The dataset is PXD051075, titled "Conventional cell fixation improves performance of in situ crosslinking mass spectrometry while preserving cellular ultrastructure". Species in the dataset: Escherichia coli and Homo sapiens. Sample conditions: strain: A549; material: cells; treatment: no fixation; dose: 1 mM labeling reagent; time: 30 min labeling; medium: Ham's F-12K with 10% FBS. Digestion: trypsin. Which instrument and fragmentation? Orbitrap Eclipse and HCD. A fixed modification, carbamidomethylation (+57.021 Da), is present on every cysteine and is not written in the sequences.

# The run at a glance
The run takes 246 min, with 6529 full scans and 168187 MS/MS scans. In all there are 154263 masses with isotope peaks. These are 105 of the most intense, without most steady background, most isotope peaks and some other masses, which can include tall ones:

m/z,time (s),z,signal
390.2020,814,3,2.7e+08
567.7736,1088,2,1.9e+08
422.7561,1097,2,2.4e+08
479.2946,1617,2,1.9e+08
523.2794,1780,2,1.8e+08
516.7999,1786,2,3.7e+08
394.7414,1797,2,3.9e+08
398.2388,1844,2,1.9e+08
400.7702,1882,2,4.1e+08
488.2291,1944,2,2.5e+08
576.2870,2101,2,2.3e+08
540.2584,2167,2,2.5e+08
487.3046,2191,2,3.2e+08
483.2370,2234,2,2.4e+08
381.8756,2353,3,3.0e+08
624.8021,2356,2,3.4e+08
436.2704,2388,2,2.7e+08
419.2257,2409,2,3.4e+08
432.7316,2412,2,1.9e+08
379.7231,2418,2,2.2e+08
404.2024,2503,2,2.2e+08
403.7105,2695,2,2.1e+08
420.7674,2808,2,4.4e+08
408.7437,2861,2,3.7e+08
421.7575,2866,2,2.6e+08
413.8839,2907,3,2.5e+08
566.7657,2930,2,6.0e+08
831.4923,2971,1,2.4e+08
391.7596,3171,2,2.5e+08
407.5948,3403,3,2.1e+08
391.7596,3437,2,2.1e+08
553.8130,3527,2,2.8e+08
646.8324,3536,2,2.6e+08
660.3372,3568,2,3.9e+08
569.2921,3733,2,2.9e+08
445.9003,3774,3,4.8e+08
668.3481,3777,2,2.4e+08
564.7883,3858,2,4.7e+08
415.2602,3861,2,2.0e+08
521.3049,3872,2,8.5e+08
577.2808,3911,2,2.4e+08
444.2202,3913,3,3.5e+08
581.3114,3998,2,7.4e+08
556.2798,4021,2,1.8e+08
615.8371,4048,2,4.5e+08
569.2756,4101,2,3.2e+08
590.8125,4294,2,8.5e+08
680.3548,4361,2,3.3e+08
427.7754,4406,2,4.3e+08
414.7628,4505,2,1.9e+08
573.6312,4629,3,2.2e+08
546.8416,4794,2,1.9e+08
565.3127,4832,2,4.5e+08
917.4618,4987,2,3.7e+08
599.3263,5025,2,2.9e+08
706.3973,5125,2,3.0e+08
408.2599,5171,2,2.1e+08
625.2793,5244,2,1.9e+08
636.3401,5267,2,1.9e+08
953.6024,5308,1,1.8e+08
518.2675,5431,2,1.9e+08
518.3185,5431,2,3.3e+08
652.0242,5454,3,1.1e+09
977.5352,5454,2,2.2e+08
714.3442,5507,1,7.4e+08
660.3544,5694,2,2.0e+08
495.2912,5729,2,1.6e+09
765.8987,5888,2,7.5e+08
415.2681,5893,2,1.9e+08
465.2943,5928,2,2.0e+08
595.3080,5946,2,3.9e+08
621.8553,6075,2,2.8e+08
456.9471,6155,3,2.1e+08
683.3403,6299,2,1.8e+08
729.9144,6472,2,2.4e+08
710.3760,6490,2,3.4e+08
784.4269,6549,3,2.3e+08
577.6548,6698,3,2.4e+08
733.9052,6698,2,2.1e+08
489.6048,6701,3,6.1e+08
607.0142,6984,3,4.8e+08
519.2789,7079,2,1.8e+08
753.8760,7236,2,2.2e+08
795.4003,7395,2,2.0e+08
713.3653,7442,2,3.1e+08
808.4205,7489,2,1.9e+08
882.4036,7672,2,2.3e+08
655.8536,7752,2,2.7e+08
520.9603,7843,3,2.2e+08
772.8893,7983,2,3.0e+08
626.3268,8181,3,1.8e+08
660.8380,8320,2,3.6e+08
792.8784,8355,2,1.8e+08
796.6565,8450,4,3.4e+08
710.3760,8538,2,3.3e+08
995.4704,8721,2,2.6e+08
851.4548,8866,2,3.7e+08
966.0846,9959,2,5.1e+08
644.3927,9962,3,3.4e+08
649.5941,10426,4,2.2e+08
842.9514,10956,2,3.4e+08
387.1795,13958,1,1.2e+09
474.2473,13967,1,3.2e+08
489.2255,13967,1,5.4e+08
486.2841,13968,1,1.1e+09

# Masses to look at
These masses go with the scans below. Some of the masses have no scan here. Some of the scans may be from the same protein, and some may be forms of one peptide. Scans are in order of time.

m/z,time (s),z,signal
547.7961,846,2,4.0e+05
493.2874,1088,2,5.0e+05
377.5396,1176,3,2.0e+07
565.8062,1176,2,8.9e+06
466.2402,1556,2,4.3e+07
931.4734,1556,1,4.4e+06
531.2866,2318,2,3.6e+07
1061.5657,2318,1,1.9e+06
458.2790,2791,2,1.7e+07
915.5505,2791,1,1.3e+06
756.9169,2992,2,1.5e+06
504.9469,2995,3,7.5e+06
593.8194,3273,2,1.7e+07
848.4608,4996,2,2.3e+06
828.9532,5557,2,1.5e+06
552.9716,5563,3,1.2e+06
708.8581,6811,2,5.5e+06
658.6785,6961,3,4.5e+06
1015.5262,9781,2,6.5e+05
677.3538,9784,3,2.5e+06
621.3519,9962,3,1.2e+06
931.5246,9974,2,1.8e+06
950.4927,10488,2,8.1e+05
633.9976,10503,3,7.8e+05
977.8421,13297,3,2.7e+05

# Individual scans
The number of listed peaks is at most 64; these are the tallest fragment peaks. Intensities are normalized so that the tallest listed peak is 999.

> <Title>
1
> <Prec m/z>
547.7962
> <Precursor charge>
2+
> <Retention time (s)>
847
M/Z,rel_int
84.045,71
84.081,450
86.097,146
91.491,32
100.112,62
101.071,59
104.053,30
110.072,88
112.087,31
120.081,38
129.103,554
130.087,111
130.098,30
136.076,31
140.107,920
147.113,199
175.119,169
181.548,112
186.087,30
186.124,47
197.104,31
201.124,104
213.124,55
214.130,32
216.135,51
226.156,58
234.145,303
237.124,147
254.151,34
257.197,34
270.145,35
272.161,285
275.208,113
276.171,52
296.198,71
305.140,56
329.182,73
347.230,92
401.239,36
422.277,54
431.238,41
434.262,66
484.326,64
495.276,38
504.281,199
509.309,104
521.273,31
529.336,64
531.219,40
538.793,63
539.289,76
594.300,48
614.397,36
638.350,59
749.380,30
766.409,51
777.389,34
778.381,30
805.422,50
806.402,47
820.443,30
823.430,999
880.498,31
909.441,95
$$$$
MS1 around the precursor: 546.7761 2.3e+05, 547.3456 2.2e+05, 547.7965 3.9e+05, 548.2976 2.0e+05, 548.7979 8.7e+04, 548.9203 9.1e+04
Matches:
  SK[Propionyl]GQESFKK (strong)
From: Nucleophosmin (NPM1, P06748)
Peak labels: 147.11 [y1] | 275.21 [y2] | 422.28 [y3] | 509.31 [y4] | 638.35 [y5] | 766.41 [y6] | 823.43 [y7] | 504.28 [y8^2+] | 272.16 [b2] | 329.18 [b3] | 129.10 [y1-18] | 130.09 [y1-17] | 257.20 [y2-18] | 749.38 [y6-17] | 805.42 [y7-18] | 806.40 [y7-17] | 495.28 [y8-18^2+] | 254.15 [b2-18] | 538.79 [p-18^2+] | 539.29 [p-17^2+] | 84.05 [imm(E-18)] | 84.08 [imm(K-17)] | 101.07 [imm(Q)] | 120.08 [imm(F)]

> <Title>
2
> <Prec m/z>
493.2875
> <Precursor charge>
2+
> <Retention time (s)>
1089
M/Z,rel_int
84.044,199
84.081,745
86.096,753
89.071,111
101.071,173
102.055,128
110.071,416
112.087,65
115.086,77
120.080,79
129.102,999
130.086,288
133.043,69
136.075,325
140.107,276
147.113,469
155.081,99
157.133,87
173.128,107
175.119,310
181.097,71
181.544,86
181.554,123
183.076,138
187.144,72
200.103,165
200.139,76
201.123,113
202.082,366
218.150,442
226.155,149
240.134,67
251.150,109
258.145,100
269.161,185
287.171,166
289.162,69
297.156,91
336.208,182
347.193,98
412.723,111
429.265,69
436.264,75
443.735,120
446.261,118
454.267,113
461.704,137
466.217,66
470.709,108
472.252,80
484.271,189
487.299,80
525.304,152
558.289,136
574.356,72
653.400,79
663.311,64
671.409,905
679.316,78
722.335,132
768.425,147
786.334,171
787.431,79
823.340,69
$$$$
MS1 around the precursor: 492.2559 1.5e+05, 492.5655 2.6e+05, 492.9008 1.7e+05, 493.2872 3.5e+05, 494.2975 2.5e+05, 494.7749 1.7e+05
Matches:
  GGSLPKVEAK (very strong)
From: Nucleophosmin (NPM1, P06748)
Peak labels: 147.11 [y1] | 218.15 [y2] | 347.19 [y3] | 446.26 [y4] | 574.36 [y5] | 671.41 [y6] | 336.21 [y6^2+] | 436.26 [y8^2+] | 202.08 [b3] | 768.43 [b8] | 129.10 [y1-18] | 130.09 [y1-17] | 200.14 [y2-18] | 201.12 [y2-17] | 653.40 [y6-18] | 297.16 [b4-18] | 240.13 [GSL-18 internal] | 258.15 [GSL internal] | 454.27 [PKVE internal] | 525.30 [PKVEA internal] | 84.04 [imm(E-18)] | 84.08 [imm(K-17)] | 86.10 [imm(L/I)] | 102.06 [imm(E)]

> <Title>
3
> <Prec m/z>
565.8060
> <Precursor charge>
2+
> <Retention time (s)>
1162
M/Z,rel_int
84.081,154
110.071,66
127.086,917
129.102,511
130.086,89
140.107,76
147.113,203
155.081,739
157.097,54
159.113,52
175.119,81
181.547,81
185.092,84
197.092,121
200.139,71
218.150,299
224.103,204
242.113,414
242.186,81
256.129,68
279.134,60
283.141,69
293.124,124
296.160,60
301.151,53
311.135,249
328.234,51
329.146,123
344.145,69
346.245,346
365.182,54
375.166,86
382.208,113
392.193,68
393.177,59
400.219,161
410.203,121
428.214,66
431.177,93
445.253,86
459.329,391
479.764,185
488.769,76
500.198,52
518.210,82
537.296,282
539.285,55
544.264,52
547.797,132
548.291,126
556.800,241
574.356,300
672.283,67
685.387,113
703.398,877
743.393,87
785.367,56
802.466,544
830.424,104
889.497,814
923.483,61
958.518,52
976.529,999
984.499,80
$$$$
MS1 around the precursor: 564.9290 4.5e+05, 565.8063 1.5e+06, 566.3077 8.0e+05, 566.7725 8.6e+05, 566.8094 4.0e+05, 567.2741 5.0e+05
Matches:
  GPSSVEDIKAK (very strong)
From: Nucleophosmin (NPM1, P06748)
Peak labels: 147.11 [y1] | 218.15 [y2] | 346.25 [y3] | 459.33 [y4] | 574.36 [y5] | 703.40 [y6] | 802.47 [y7] | 889.50 [y8] | 445.25 [y8^2+] | 976.53 [y9] | 488.77 [y9^2+] | 537.30 [y10^2+] | 155.08 [b2] | 242.11 [b3] | 329.15 [b4] | 428.21 [b5] | 672.28 [b7] | 785.37 [b8] | 984.50 [b10] | 129.10 [y1-18] | 130.09 [y1-17] | 200.14 [y2-18] | 328.23 [y3-18] | 685.39 [y6-18] | 958.52 [y9-18] | 479.76 [y9-18^2+] | 224.10 [b3-18] | 311.14 [b4-18] | 410.20 [b5-18] | 127.09 [a2] | 301.15 [a4] | 400.22 [a5] | 556.80 [p-18^2+] | 157.10 [PS-28 internal] | 185.09 [PS internal] | 242.19 [IK internal] | 344.15 [VED internal] | 431.18 [SVED internal] | 84.08 [imm(K-17)]

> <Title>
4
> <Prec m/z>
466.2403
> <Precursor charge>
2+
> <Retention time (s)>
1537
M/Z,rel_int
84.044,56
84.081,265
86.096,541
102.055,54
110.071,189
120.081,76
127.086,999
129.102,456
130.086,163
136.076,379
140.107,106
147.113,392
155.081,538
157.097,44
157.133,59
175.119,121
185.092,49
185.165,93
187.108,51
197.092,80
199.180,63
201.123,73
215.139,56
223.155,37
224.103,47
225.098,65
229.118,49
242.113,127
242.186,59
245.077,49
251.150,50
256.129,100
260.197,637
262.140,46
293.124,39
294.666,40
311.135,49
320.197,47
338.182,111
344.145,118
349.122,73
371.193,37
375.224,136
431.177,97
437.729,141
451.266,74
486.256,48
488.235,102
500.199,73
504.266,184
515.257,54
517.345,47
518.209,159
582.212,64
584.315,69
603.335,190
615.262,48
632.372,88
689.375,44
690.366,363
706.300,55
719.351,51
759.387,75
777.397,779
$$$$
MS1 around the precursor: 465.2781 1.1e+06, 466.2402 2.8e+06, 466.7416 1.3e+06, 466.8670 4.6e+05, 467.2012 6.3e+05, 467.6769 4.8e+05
Relative to scan 3, the neutral mass is about 199.13 Da lighter. Shared peaks include scan 3's b2, b3 and y1. Shifted by that mass: that scan's y4 to 260.20 (y2 here), y5 to 375.22 (y3 here), y6 to 504.27 (y4 here), y7 to 603.34 (y5 here), y8 to 690.37 (y6 here).
Matches:
  GPSSVEDIK (very strong)
From: Nucleophosmin (NPM1, P06748)
Peak labels: 147.11 [y1] | 260.20 [y2] | 375.22 [y3] | 504.27 [y4] | 603.34 [y5] | 690.37 [y6] | 777.40 [y7] | 437.73 [y8^2+] | 155.08 [b2] | 242.11 [b3] | 129.10 [y1-18] | 130.09 [y1-17] | 242.19 [y2-18] | 486.26 [y4-18] | 759.39 [y7-18] | 224.10 [b3-18] | 311.14 [b4-18] | 127.09 [a2] | 157.10 [PS-28 internal] | 185.09 [PS internal] | 187.11 [SV internal] | 201.12 [VE-28 internal] | 229.12 [VE internal] | 245.08 [ED internal] | 344.15 [VED internal] | 371.19 [PSSV internal] | 431.18 [SVED internal] | 615.26 [PSSVED internal] | 84.04 [imm(E-18)] | 84.08 [imm(K-17)] | 86.10 [imm(L/I)] | 102.06 [imm(E)]

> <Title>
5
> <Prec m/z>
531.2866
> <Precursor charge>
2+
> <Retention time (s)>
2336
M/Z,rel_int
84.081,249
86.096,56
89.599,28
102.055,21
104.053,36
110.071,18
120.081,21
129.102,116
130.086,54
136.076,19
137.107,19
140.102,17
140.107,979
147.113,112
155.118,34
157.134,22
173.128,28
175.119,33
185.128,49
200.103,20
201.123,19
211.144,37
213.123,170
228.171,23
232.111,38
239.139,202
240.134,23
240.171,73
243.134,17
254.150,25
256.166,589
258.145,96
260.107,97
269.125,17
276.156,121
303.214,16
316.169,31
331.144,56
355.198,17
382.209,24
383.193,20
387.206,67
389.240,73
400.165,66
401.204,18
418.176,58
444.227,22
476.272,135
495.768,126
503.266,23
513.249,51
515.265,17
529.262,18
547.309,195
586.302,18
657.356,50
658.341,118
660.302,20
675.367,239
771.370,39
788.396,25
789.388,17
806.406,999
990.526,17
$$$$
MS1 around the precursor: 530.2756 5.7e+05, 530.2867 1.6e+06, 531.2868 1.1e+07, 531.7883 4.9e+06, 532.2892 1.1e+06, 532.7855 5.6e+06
Matches:
  AK[Propionyl]MQASIEK (strong)
From: Nucleophosmin (NPM1, P06748)
Peak labels: 147.11 [y1] | 276.16 [y2] | 389.24 [y3] | 476.27 [y4] | 547.31 [y5] | 675.37 [y6] | 806.41 [y7] | 990.53 [y8] | 495.77 [y8^2+] | 256.17 [b2] | 387.21 [b3] | 515.27 [b4] | 586.30 [b5] | 129.10 [y1-18] | 130.09 [y1-17] | 258.15 [y2-18] | 657.36 [y6-18] | 658.34 [y6-17] | 788.40 [y7-18] | 789.39 [y7-17] | 239.14 [b2-17] | 228.17 [a2] | 173.13 [SI-28 internal] | 200.10 [QA internal] | 201.12 [SI internal] | 232.11 [MQ-28 internal] | 243.13 [IE internal] | 260.11 [MQ internal] | 316.17 [K[Propionyl]M internal] | 331.14 [MQA internal] | 401.20 [ASIE internal] | 418.18 [MQAS internal] | 444.23 [K[Propionyl]MQ internal] | 84.08 [imm(K-17)] | 86.10 [imm(L/I)] | 102.06 [imm(E)] | 104.05 [imm(M)]

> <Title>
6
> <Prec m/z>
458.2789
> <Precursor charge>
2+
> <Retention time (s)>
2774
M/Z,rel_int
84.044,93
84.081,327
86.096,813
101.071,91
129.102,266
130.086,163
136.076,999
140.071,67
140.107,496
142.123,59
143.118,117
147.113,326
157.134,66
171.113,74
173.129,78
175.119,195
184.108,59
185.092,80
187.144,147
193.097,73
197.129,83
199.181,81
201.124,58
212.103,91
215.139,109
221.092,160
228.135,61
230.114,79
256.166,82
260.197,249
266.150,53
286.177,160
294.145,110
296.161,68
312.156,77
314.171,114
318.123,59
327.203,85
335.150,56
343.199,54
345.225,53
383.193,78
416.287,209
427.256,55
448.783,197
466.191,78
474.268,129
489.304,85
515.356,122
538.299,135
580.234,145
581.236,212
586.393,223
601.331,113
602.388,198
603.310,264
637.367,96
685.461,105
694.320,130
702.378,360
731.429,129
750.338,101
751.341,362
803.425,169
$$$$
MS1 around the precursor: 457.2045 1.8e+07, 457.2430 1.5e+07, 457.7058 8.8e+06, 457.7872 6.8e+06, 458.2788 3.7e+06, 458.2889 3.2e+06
Matches:
  ELALQTLK (strong)
From: ATP-dependent RNA helicase DDX54 (DDX54, Q8TDD1)
Peak labels: 147.11 [y1] | 260.20 [y2] | 489.30 [y4] | 602.39 [y5] | 314.17 [b3] | 427.26 [b4] | 129.10 [y1-18] | 130.09 [y1-17] | 296.16 [b3-18] | 215.14 [a2] | 286.18 [a3] | 343.20 [LQT internal] | 84.04 [imm(E-18)] | 84.08 [imm(K-17)] | 86.10 [imm(L/I)] | 101.07 [imm(Q)]

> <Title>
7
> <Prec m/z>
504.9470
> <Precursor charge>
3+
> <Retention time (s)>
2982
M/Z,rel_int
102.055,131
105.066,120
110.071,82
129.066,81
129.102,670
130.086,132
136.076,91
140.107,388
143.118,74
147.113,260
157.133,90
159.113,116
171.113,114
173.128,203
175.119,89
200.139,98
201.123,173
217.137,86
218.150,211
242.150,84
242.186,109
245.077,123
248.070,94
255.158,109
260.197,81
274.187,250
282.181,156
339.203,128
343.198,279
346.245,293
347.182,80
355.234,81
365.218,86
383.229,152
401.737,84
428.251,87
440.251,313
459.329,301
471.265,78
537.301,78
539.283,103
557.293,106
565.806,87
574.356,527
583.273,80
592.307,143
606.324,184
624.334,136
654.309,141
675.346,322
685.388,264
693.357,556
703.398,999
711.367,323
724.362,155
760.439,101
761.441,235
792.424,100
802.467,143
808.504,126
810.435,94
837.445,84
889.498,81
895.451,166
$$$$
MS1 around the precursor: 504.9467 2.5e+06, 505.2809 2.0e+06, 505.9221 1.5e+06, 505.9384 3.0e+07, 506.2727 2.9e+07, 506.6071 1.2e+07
Matches: unknown

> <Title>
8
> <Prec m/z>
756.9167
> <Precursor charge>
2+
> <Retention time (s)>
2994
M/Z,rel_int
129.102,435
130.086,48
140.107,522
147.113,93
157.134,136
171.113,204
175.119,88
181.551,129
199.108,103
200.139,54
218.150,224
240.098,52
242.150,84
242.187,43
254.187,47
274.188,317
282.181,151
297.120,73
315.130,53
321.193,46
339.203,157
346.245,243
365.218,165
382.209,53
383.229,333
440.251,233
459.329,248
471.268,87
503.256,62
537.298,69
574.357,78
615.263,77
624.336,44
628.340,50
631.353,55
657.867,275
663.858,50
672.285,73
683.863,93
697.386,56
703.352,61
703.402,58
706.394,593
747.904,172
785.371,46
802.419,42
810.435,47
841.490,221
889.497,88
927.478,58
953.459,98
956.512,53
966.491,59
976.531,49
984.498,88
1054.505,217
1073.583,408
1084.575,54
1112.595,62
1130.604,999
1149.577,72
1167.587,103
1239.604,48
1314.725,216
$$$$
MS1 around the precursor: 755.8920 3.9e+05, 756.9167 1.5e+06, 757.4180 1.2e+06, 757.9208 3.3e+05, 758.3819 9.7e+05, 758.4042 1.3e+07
Relative to scan 3, this peptide measures about 382.22 Da heavier. Shared peaks include scan 3's y1, y2, y3, y4, y5, y6, y8 and y9. Shifted by that mass: that scan's b2 to 537.30 (b5 here), b3 to 624.34 (b6 here), b5 to 810.44 (b8 here), b7 to 1054.51 (b10 here), b8 to 1167.59 (b11 here).
Matches:
  TPK[Propionyl]GPSSVEDIKAK (strong)
From: Nucleophosmin (NPM1, P06748)
Peak labels: 147.11 [y1] | 218.15 [y2] | 346.25 [y3] | 459.33 [y4] | 574.36 [y5] | 703.40 [y6] | 889.50 [y8] | 976.53 [y9] | 1073.58 [y10] | 1130.60 [y11] | 1314.73 [y12] | 657.87 [y12^2+] | 706.39 [y13^2+] | 199.11 [b2] | 383.23 [b3] | 440.25 [b4] | 537.30 [b5] | 624.34 [b6] | 810.44 [b8] | 1054.51 [b10] | 1167.59 [b11] | 683.86 [b13^2+] | 129.10 [y1-18] | 130.09 [y1-17] | 200.14 [y2-18] | 1112.60 [y11-18] | 697.39 [y13-18^2+] | 365.22 [b3-18] | 1149.58 [b11-18] | 171.11 [a2] | 242.15 [K[Propionyl]G internal] | 242.19 [IK internal] | 254.19 [PK[Propionyl]-28 internal] | 282.18 [PK[Propionyl] internal] | 339.20 [PK[Propionyl]G internal] | 615.26 [PSSVED internal]

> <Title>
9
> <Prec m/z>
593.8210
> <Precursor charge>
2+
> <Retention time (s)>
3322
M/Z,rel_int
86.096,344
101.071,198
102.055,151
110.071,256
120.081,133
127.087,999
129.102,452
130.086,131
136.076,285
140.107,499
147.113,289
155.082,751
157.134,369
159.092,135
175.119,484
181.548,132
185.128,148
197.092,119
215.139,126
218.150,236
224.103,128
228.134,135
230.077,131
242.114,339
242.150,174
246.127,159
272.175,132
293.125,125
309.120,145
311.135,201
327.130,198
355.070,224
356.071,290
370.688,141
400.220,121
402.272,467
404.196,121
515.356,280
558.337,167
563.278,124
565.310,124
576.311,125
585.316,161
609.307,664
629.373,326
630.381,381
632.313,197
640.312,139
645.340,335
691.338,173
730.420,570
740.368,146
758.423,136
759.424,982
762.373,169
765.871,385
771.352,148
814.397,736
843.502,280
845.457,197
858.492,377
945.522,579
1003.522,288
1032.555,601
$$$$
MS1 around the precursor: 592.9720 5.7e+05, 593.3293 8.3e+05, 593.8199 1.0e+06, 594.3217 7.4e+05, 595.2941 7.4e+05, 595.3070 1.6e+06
Against scan 3, this peptide measures about 56.03 Da heavier. The peaks in common include scan 3's b2, b3, y1 and y2. Shifted by that mass: scan 3's y3 to 402.27, y4 to 515.36, y5 to 630.38, y6 to 759.42, y7 to 858.49.
Matches:
  GPSSVEDIK[Propionyl]AK (strong)
From: Nucleophosmin (NPM1, P06748)
Peak labels: 147.11 [y1] | 218.15 [y2] | 402.27 [y3] | 515.36 [y4] | 630.38 [y5] | 759.42 [y6] | 858.49 [y7] | 945.52 [y8] | 1032.56 [y9] | 565.31 [y10^2+] | 155.08 [b2] | 242.11 [b3] | 129.10 [y1-18] | 130.09 [y1-17] | 224.10 [b3-18] | 311.14 [b4-18] | 127.09 [a2] | 86.10 [imm(L/I)] | 102.06 [imm(E)]

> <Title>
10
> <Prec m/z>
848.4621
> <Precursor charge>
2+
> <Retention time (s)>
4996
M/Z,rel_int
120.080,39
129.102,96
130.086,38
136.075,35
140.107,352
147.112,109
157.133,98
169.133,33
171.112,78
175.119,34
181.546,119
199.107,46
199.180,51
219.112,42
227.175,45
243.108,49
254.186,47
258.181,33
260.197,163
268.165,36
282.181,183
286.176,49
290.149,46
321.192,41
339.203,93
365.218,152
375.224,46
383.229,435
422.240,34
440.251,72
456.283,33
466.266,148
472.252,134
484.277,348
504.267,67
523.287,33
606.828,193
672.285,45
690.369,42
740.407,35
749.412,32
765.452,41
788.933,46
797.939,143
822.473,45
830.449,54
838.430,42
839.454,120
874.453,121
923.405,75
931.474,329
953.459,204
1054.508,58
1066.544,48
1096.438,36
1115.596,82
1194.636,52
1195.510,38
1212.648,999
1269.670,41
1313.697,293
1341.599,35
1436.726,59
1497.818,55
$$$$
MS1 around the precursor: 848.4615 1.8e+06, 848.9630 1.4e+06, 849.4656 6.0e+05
Relative to scan 4, the neutral mass is about 764.44 Da heavier. Recurring here: scan 4's y1, y2, y3, y4 and y6.
Matches:
  TPK[Propionyl]TPK[Propionyl]GPSSVEDIK (strong)
From: Nucleophosmin (NPM1, P06748)
Peak labels: 147.11 [y1] | 260.20 [y2] | 375.22 [y3] | 504.27 [y4] | 690.37 [y6] | 874.45 [y8] | 931.47 [y9] | 1115.60 [y10] | 1212.65 [y11] | 606.83 [y11^2+] | 1313.70 [y12] | 1497.82 [y13] | 749.41 [y13^2+] | 797.94 [y14^2+] | 199.11 [b2] | 383.23 [b3] | 484.28 [b4] | 765.45 [b6] | 822.47 [b7] | 1436.73 [b13] | 129.10 [y1-18] | 130.09 [y1-17] | 1194.64 [y11-18] | 740.41 [y13-18^2+] | 788.93 [y14-18^2+] | 365.22 [b3-18] | 466.27 [b4-18] | 171.11 [a2] | 456.28 [a4] | 839.45 [p-18^2+] | 254.19 [PK[Propionyl]-28 internal] | 258.18 [K[Propionyl]T-28 internal] | 268.17 [K[Propionyl]T-18 internal] | 282.18 [PK[Propionyl] internal] | 286.18 [K[Propionyl]T internal] | 339.20 [PK[Propionyl]G internal] | 440.25 [TPK[Propionyl]G internal] | 523.29 [PK[Propionyl]GPS internal]

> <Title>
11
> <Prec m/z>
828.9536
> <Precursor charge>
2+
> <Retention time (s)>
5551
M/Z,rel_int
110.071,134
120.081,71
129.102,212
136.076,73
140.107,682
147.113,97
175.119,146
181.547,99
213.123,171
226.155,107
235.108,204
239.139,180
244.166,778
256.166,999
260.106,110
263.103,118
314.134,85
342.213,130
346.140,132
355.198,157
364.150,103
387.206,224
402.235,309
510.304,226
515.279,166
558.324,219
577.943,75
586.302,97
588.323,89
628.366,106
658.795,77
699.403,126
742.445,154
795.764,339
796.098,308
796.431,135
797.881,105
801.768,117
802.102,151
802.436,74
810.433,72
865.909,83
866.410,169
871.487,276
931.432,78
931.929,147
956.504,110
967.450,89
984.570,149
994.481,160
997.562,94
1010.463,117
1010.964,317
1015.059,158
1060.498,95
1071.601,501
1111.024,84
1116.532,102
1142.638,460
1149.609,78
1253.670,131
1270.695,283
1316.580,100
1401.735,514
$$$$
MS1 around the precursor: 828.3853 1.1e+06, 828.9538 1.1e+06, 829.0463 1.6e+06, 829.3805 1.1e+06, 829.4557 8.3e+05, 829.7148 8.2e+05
Against scan 5, the neutral mass is about 595.33 Da heavier. The peaks in common include scan 5's b2, b3, b5 and y1. Shifted by that mass: scan 5's y2 to 871.49 (y8 here), y3 to 984.57 (y9 here), y4 to 1071.60 (y10 here), y5 to 1142.64 (y11 here), y6 to 1270.70 (y12 here).
Matches:
  AK[Propionyl]MQASIEK[Propionyl]GGSLPK (strong)
From: Nucleophosmin (NPM1, P06748)
Peak labels: 147.11 [y1] | 244.17 [y2] | 558.32 [y6] | 742.45 [y7] | 871.49 [y8] | 984.57 [y9] | 1071.60 [y10] | 1142.64 [y11] | 1270.70 [y12] | 1401.74 [y13] | 256.17 [b2] | 387.21 [b3] | 586.30 [b5] | 129.10 [y1-18] | 226.16 [y2-18] | 1253.67 [y12-17] | 239.14 [b2-17] | 260.11 [MQ internal] | 355.20 [GSLP internal]

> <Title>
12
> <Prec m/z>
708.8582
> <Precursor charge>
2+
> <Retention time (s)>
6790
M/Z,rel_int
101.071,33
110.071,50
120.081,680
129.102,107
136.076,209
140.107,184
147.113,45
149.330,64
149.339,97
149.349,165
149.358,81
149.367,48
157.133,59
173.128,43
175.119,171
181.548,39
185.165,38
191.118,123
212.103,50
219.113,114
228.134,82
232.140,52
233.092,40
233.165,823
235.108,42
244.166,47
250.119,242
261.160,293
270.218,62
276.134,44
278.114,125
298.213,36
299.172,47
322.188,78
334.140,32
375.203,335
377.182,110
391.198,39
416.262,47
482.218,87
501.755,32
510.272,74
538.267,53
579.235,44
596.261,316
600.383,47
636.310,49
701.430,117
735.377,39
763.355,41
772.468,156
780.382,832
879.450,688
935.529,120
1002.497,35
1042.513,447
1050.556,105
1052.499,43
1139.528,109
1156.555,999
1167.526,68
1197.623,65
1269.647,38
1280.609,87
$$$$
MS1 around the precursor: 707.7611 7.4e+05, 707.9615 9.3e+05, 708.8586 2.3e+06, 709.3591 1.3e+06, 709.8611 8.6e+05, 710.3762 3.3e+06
Matches:
  FINYVK[Propionyl]NCFR (strong)
From: Nucleophosmin (NPM1, P06748)
Peak labels: 175.12 [y1] | 322.19 [y2] | 482.22 [y3] | 596.26 [y4] | 780.38 [y5] | 879.45 [y6] | 1042.51 [y7] | 1156.56 [y8] | 1269.65 [y9] | 261.16 [b2] | 375.20 [b3] | 538.27 [b4] | 579.24 [y4-17] | 763.36 [y5-17] | 1139.53 [y8-17] | 233.17 [a2] | 510.27 [a4] | 228.13 [IN internal] | 250.12 [NY-28 internal] | 278.11 [NY internal] | 299.17 [K[Propionyl]N internal] | 377.18 [NYV internal] | 391.20 [INY internal] | 120.08 [imm(F)] | 136.08 [imm(Y)]

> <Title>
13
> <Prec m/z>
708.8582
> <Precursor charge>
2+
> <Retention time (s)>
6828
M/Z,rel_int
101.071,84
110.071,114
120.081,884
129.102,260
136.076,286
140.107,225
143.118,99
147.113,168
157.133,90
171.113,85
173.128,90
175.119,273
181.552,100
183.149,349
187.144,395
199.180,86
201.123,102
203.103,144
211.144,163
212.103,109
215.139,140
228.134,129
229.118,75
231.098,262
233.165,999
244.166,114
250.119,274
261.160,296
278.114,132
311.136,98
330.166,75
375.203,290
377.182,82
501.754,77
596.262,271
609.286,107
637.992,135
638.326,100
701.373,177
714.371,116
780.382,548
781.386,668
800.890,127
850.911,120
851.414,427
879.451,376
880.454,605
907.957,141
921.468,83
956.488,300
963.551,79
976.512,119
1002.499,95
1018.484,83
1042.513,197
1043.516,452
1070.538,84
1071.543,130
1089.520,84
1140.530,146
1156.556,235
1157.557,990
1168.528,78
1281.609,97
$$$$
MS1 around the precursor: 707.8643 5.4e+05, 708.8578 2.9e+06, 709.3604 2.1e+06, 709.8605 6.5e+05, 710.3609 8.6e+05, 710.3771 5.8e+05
Same precursor as scan 12. The peaks in common include scan 12's b2, b3, y1, y4, y5, y6, y7 and y8.
Matches:
  FINYVK[Propionyl]NCFR (strong)
From: Nucleophosmin (NPM1, P06748)
Peak labels: 175.12 [y1] | 596.26 [y4] | 780.38 [y5] | 879.45 [y6] | 1042.51 [y7] | 1156.56 [y8] | 261.16 [b2] | 375.20 [b3] | 233.17 [a2] | 377.18 [NYV internal] | 120.08 [imm(F)] | 136.08 [imm(Y)]

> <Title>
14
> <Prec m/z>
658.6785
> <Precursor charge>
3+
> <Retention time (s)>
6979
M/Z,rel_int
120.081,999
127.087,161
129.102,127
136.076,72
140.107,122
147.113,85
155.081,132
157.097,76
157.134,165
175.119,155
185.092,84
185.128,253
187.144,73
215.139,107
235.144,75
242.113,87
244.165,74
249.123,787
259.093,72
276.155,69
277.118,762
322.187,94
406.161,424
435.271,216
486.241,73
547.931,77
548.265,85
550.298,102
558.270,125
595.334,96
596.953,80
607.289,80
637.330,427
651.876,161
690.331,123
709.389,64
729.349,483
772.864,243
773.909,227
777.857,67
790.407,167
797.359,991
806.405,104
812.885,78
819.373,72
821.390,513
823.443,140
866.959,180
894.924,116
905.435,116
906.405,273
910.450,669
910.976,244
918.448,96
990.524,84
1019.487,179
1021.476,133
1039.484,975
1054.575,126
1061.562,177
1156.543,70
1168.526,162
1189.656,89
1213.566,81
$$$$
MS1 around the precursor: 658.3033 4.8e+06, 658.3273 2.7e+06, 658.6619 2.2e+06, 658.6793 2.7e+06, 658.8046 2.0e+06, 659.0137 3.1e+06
Matches:
  GPSSVEDIKAK[Propionyl]MQASIEK (weak)
From: Nucleophosmin (NPM1, P06748), if the peptide is right
Peak labels: 147.11 [y1] | 276.16 [y2] | 806.41 [y7] | 990.52 [y8] | 1061.56 [y9] | 1189.66 [y10] | 595.33 [y10^2+] | 651.88 [y11^2+] | 709.39 [y12^2+] | 773.91 [y13^2+] | 823.44 [y14^2+] | 866.96 [y15^2+] | 155.08 [b2] | 242.11 [b3] | 129.10 [y1-18] | 127.09 [a2]

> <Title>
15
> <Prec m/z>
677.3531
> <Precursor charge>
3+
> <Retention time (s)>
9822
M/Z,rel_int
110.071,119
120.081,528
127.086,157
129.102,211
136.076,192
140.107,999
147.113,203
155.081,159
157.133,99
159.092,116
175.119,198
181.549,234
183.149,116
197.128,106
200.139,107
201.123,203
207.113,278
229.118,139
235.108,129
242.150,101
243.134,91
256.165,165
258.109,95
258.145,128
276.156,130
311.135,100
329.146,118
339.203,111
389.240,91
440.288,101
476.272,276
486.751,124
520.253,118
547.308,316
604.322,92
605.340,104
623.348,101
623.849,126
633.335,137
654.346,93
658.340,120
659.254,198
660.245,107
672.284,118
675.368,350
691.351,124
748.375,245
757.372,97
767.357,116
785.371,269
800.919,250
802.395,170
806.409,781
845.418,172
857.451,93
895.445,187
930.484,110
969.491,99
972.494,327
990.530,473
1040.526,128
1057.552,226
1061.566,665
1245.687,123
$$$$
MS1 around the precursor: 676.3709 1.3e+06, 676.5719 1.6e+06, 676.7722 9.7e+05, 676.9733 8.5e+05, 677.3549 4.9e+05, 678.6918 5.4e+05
Against scan 9, the neutral mass is about 843.41 Da heavier. The peaks in common include scan 9's b2 and y1. Shifted by that mass: that scan's y2 to 1061.57 (y9 here), y3 to 1245.69 (y10 here).
Matches:
  GPSSVEDIK[Propionyl]AK[Propionyl]MQASIEK (strong)
From: Nucleophosmin (NPM1, P06748)
Peak labels: 147.11 [y1] | 276.16 [y2] | 389.24 [y3] | 476.27 [y4] | 547.31 [y5] | 675.37 [y6] | 806.41 [y7] | 990.53 [y8] | 1061.57 [y9] | 1245.69 [y10] | 623.35 [y10^2+] | 155.08 [b2] | 329.15 [b4] | 672.28 [b7] | 785.37 [b8] | 969.49 [b9] | 1040.53 [b10] | 129.10 [y1-18] | 258.15 [y2-18] | 658.34 [y6-17] | 311.14 [b4-18] | 767.36 [b8-18] | 127.09 [a2] | 757.37 [a8] | 201.12 [SI internal] | 229.12 [VE internal] | 243.13 [IE internal] | 256.17 [K[Propionyl]A internal] | 440.29 [K[Propionyl]AK[Propionyl] internal] | 623.85 [y10^2+ 13C]

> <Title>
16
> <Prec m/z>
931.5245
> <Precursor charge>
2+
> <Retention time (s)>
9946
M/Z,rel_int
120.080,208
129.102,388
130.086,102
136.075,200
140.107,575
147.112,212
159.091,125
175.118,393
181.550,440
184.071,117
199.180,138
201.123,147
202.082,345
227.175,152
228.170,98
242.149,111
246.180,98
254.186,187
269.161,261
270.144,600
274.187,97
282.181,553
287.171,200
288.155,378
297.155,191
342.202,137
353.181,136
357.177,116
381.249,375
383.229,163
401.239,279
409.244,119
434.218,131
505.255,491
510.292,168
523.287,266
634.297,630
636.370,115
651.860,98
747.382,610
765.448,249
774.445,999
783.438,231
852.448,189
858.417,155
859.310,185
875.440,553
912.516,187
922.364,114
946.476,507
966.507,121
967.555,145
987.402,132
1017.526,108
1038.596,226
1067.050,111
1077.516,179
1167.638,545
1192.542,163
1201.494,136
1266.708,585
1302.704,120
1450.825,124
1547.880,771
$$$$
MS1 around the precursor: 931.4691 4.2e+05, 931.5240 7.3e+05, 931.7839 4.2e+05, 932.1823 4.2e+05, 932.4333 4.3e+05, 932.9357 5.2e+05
Relative to scan 2, the neutral mass is about 876.47 Da heavier. Shared peaks include scan 2's b3 and y1. Shifted by that mass, divided by the ion's charge: that scan's y5 to 1450.83 (y11 here), y6 to 1547.88 (y12 here), y6^2+ to 774.45 (y12^2+ here).
Matches:
  GGSLPK[Propionyl]VEAK[Propionyl]FINYVK (strong)
From: Nucleophosmin (NPM1, P06748)
Peak labels: 147.11 [y1] | 246.18 [y2] | 409.24 [y3] | 523.29 [y4] | 636.37 [y5] | 783.44 [y6] | 967.56 [y7] | 1038.60 [y8] | 1167.64 [y9] | 1266.71 [y10] | 1450.83 [y11] | 1547.88 [y12] | 774.45 [y12^2+] | 202.08 [b3] | 129.10 [y1-18] | 130.09 [y1-17] | 228.17 [y2-18] | 184.07 [b3-18] | 297.16 [b4-18] | 381.25 [PK[Propionyl]V internal] | 510.29 [PK[Propionyl]VE internal] | 765.45 [PK[Propionyl]VEAK[Propionyl] internal] | 120.08 [imm(F)] | 136.08 [imm(Y)]

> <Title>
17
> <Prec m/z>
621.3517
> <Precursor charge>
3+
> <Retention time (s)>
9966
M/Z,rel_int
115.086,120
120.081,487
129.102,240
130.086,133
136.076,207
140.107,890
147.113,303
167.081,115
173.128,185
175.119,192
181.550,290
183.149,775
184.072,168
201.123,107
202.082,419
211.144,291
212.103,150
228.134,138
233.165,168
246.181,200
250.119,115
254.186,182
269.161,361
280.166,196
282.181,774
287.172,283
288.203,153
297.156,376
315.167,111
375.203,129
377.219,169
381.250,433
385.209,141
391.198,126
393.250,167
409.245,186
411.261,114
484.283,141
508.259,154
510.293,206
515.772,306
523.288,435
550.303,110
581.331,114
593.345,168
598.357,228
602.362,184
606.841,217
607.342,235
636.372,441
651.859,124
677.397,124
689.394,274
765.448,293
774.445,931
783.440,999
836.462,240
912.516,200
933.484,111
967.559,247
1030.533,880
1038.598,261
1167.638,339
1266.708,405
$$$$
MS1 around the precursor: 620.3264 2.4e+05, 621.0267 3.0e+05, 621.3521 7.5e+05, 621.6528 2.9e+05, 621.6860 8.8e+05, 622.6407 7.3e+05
Same neutral mass as scan 16, in a different charge state and at about the same time. The peaks in common include that scan's y4, y5, y6, y7, y8, y9, y10 and y12^2+.
Matches:
  GGSLPK[Propionyl]VEAK[Propionyl]FINYVK (strong)
From: Nucleophosmin (NPM1, P06748)
Peak labels: 147.11 [y1] | 246.18 [y2] | 409.25 [y3] | 523.29 [y4] | 636.37 [y5] | 783.44 [y6] | 967.56 [y7] | 484.28 [y7^2+] | 1038.60 [y8] | 1167.64 [y9] | 1266.71 [y10] | 774.45 [y12^2+] | 202.08 [b3] | 315.17 [b4] | 129.10 [y1-18] | 130.09 [y1-17] | 184.07 [b3-18] | 297.16 [b4-18] | 677.40 [b7-18] | 287.17 [a4] | 173.13 [SL-28 internal] | 183.15 [LP-28 internal] | 201.12 [SL internal] | 211.14 [LP internal] | 228.13 [IN internal] | 254.19 [PK[Propionyl]-28 internal] | 282.18 [PK[Propionyl] internal] | 375.20 [FIN internal] | 381.25 [PK[Propionyl]V internal] | 385.21 [EAK[Propionyl] internal] | 391.20 [INY internal] | 510.29 [PK[Propionyl]VE internal] | 581.33 [PK[Propionyl]VEA internal] | 765.45 [PK[Propionyl]VEAK[Propionyl] internal] | 120.08 [imm(F)] | 136.08 [imm(Y)]

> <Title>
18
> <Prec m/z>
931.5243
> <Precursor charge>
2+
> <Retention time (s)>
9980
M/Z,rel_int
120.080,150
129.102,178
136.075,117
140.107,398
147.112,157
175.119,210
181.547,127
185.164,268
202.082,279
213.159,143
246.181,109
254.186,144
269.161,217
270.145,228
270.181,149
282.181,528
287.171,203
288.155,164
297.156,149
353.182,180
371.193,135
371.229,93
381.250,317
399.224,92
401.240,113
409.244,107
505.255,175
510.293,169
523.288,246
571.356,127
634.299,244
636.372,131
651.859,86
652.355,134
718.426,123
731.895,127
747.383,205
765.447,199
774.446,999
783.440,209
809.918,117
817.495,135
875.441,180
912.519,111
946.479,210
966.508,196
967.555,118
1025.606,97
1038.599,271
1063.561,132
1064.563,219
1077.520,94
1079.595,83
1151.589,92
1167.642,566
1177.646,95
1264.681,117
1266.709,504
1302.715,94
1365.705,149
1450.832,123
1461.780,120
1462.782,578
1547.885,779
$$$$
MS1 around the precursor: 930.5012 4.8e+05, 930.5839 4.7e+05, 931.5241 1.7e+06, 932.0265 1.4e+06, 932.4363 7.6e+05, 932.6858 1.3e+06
The same precursor as scan 16. Recurring here: that scan's y6, y7, y8, y9, y10, y11, y12 and y12^2+.
Matches:
  GGSLPK[Propionyl]VEAK[Propionyl]FINYVK (strong)
From: Nucleophosmin (NPM1, P06748)
Peak labels: 147.11 [y1] | 246.18 [y2] | 409.24 [y3] | 523.29 [y4] | 636.37 [y5] | 783.44 [y6] | 967.56 [y7] | 1038.60 [y8] | 1167.64 [y9] | 1266.71 [y10] | 1450.83 [y11] | 1547.89 [y12] | 774.45 [y12^2+] | 202.08 [b3] | 129.10 [y1-18] | 765.45 [y12-18^2+] | 297.16 [b4-18] | 381.25 [PK[Propionyl]V internal] | 510.29 [PK[Propionyl]VE internal] | 120.08 [imm(F)] | 136.08 [imm(Y)]

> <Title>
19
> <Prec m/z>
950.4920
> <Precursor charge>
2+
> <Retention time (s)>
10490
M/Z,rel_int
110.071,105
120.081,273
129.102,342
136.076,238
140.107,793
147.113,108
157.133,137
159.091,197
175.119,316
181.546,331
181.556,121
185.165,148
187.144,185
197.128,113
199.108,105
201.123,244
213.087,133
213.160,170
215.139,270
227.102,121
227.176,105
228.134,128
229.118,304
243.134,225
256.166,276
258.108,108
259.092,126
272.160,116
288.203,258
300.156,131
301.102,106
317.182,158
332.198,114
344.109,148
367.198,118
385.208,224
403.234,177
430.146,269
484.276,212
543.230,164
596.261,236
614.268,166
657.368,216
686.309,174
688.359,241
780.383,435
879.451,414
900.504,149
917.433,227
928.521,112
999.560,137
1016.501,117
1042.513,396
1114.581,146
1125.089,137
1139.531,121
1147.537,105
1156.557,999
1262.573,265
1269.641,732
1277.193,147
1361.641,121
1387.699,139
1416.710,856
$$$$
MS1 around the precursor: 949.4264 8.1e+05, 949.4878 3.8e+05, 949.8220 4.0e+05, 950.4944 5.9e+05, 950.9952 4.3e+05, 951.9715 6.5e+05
Against scan 12, the neutral mass is about 483.27 Da heavier. Recurring here: scan 12's y1, y4, y5, y6, y7, y8 and y9.
Matches:
  VEAK[Propionyl]FINYVK[Propionyl]NCFR (strong)
From: Nucleophosmin (NPM1, P06748)
Peak labels: 175.12 [y1] | 596.26 [y4] | 780.38 [y5] | 879.45 [y6] | 1042.51 [y7] | 1156.56 [y8] | 1269.64 [y9] | 1416.71 [y10] | 229.12 [b2] | 300.16 [b3] | 484.28 [b4] | 1139.53 [y8-17] | 201.12 [a2] | 272.16 [a3] | 228.13 [IN internal] | 256.17 [AK[Propionyl] internal] | 332.20 [K[Propionyl]F internal] | 367.20 [EAK[Propionyl]-18 internal] | 385.21 [EAK[Propionyl] internal] | 403.23 [AK[Propionyl]F internal] | 120.08 [imm(F)] | 136.08 [imm(Y)]

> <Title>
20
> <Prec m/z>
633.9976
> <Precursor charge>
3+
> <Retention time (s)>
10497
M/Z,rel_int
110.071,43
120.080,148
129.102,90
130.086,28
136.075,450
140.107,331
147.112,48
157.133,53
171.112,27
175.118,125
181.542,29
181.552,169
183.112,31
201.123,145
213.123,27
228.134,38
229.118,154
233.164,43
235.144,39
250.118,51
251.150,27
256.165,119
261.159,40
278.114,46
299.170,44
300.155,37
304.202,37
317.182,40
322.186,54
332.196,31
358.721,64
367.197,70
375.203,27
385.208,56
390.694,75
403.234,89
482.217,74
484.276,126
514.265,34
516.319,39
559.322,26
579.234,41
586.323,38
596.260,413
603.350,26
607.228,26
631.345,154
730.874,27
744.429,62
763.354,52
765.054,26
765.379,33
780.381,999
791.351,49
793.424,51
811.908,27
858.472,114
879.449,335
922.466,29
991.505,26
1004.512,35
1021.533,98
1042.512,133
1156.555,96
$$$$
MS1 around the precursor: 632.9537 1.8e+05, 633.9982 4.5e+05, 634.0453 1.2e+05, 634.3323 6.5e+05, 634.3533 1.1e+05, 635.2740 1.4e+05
Same neutral mass as scan 19, at another charge and at about the same time. The peaks in common include scan 19's b3, b4, y1, y4, y5, y6, y7 and y8.
Matches:
  VEAK[Propionyl]FINYVK[Propionyl]NCFR (strong)
From: Nucleophosmin (NPM1, P06748)
Peak labels: 175.12 [y1] | 322.19 [y2] | 482.22 [y3] | 596.26 [y4] | 780.38 [y5] | 390.69 [y5^2+] | 879.45 [y6] | 1042.51 [y7] | 1156.56 [y8] | 229.12 [b2] | 300.16 [b3] | 484.28 [b4] | 631.35 [b5] | 744.43 [b6] | 858.47 [b7] | 1021.53 [b8] | 579.23 [y4-17] | 763.35 [y5-17] | 1004.51 [b8-17] | 201.12 [a2] | 603.35 [a5] | 228.13 [IN internal] | 233.16 [FI-28 internal] | 250.12 [NY-28 internal] | 256.17 [AK[Propionyl] internal] | 261.16 [FI internal] | 278.11 [NY internal] | 299.17 [K[Propionyl]N internal] | 304.20 [K[Propionyl]F-28 internal] | 332.20 [K[Propionyl]F internal] | 367.20 [EAK[Propionyl]-18 internal] | 375.20 [FIN internal] | 385.21 [EAK[Propionyl] internal] | 403.23 [AK[Propionyl]F internal] | 516.32 [AK[Propionyl]FI internal] | 559.32 [K[Propionyl]FIN internal] | 120.08 [imm(F)] | 136.08 [imm(Y)]

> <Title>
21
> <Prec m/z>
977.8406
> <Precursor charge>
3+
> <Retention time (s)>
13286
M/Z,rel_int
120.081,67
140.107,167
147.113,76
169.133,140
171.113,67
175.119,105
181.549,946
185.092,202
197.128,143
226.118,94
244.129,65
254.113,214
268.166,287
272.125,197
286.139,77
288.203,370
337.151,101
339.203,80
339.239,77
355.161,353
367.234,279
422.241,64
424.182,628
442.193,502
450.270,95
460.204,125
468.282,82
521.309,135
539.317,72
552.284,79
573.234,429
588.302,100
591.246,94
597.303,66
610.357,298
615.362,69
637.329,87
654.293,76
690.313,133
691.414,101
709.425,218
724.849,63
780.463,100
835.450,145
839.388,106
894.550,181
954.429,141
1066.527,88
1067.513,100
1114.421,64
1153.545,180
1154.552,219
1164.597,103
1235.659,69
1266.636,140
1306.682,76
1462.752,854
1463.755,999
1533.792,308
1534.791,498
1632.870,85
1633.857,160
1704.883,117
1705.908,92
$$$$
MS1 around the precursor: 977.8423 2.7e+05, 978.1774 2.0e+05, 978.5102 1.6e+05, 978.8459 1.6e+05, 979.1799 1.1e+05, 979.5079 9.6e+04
Matches:
  [Acetyl]-AASTSMVPVAVTAAVAPVLSINSDFSDLR (very strong)
From: Cell division cycle protein 23 homolog (CDC23, Q9UJX2)
Peak labels: 175.12 [y1] | 288.20 [y2] | 637.33 [y5] | 839.39 [y7] | 1066.53 [y9] | 1153.55 [y10] | 1266.64 [y11] | 1462.75 [y13] | 1533.79 [y14] | 1632.87 [y15] | 185.09 [b2] | 272.13 [b3] | 460.20 [b5] | 591.25 [b6] | 690.31 [b7] | 254.11 [b3-18] | 355.16 [b4-18] | 442.19 [b5-18] | 573.23 [b6-18] | 244.13 [a3] | 268.17 [PVA internal] | 339.20 [AVAP internal] | 367.23 [VPVA internal] | 468.28 [PVAVT internal] | 539.32 [PVAVTA internal] | 120.08 [imm(F)] | 1154.55 [y10 13C] | 1463.76 [y13 13C] | 1534.79 [y14 13C]

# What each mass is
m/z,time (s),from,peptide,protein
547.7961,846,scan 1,SK[Propionyl]GQESFKK,NPM1
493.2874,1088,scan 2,GGSLPKVEAK,NPM1
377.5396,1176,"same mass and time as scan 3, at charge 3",GPSSVEDIKAK,NPM1
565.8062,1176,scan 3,GPSSVEDIKAK,NPM1
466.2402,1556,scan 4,GPSSVEDIK,NPM1
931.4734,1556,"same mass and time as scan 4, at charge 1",GPSSVEDIK,NPM1
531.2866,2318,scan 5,AK[Propionyl]MQASIEK,NPM1
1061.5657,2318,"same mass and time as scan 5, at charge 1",AK[Propionyl]MQASIEK,NPM1
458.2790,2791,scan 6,ELALQTLK,DDX54
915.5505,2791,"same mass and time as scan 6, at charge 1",ELALQTLK,DDX54
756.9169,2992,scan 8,TPK[Propionyl]GPSSVEDIKAK,NPM1
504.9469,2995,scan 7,not assigned,-
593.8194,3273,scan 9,GPSSVEDIK[Propionyl]AK,NPM1
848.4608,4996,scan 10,TPK[Propionyl]TPK[Propionyl]GPSSVEDIK,NPM1
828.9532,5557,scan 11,AK[Propionyl]MQASIEK[Propionyl]GGSLPK,NPM1
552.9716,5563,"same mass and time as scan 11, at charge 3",AK[Propionyl]MQASIEK[Propionyl]GGSLPK,NPM1
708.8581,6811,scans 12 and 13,FINYVK[Propionyl]NCFR,NPM1
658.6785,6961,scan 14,GPSSVEDIKAK[Propionyl]MQASIEK (only a guess),"NPM1, if the peptide is right"
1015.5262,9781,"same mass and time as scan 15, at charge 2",GPSSVEDIK[Propionyl]AK[Propionyl]MQASIEK,NPM1
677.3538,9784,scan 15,GPSSVEDIK[Propionyl]AK[Propionyl]MQASIEK,NPM1
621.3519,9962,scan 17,GGSLPK[Propionyl]VEAK[Propionyl]FINYVK,NPM1
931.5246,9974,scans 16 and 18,GGSLPK[Propionyl]VEAK[Propionyl]FINYVK,NPM1
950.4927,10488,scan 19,VEAK[Propionyl]FINYVK[Propionyl]NCFR,NPM1
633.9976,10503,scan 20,VEAK[Propionyl]FINYVK[Propionyl]NCFR,NPM1
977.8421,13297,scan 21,[Acetyl]-AASTSMVPVAVTAAVAPVLSINSDFSDLR,CDC23

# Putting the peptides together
- Scans 1, 2, 3, 4, 5, 8, 9, 10, 11, 12, 13, 15, 16, 17, 18, 19 and 20: 12 peptides of Nucleophosmin (NPM1, P06748). These scans cover residues 222-230 and 234-277 of its 294 residues. Scan 14 may belong here too.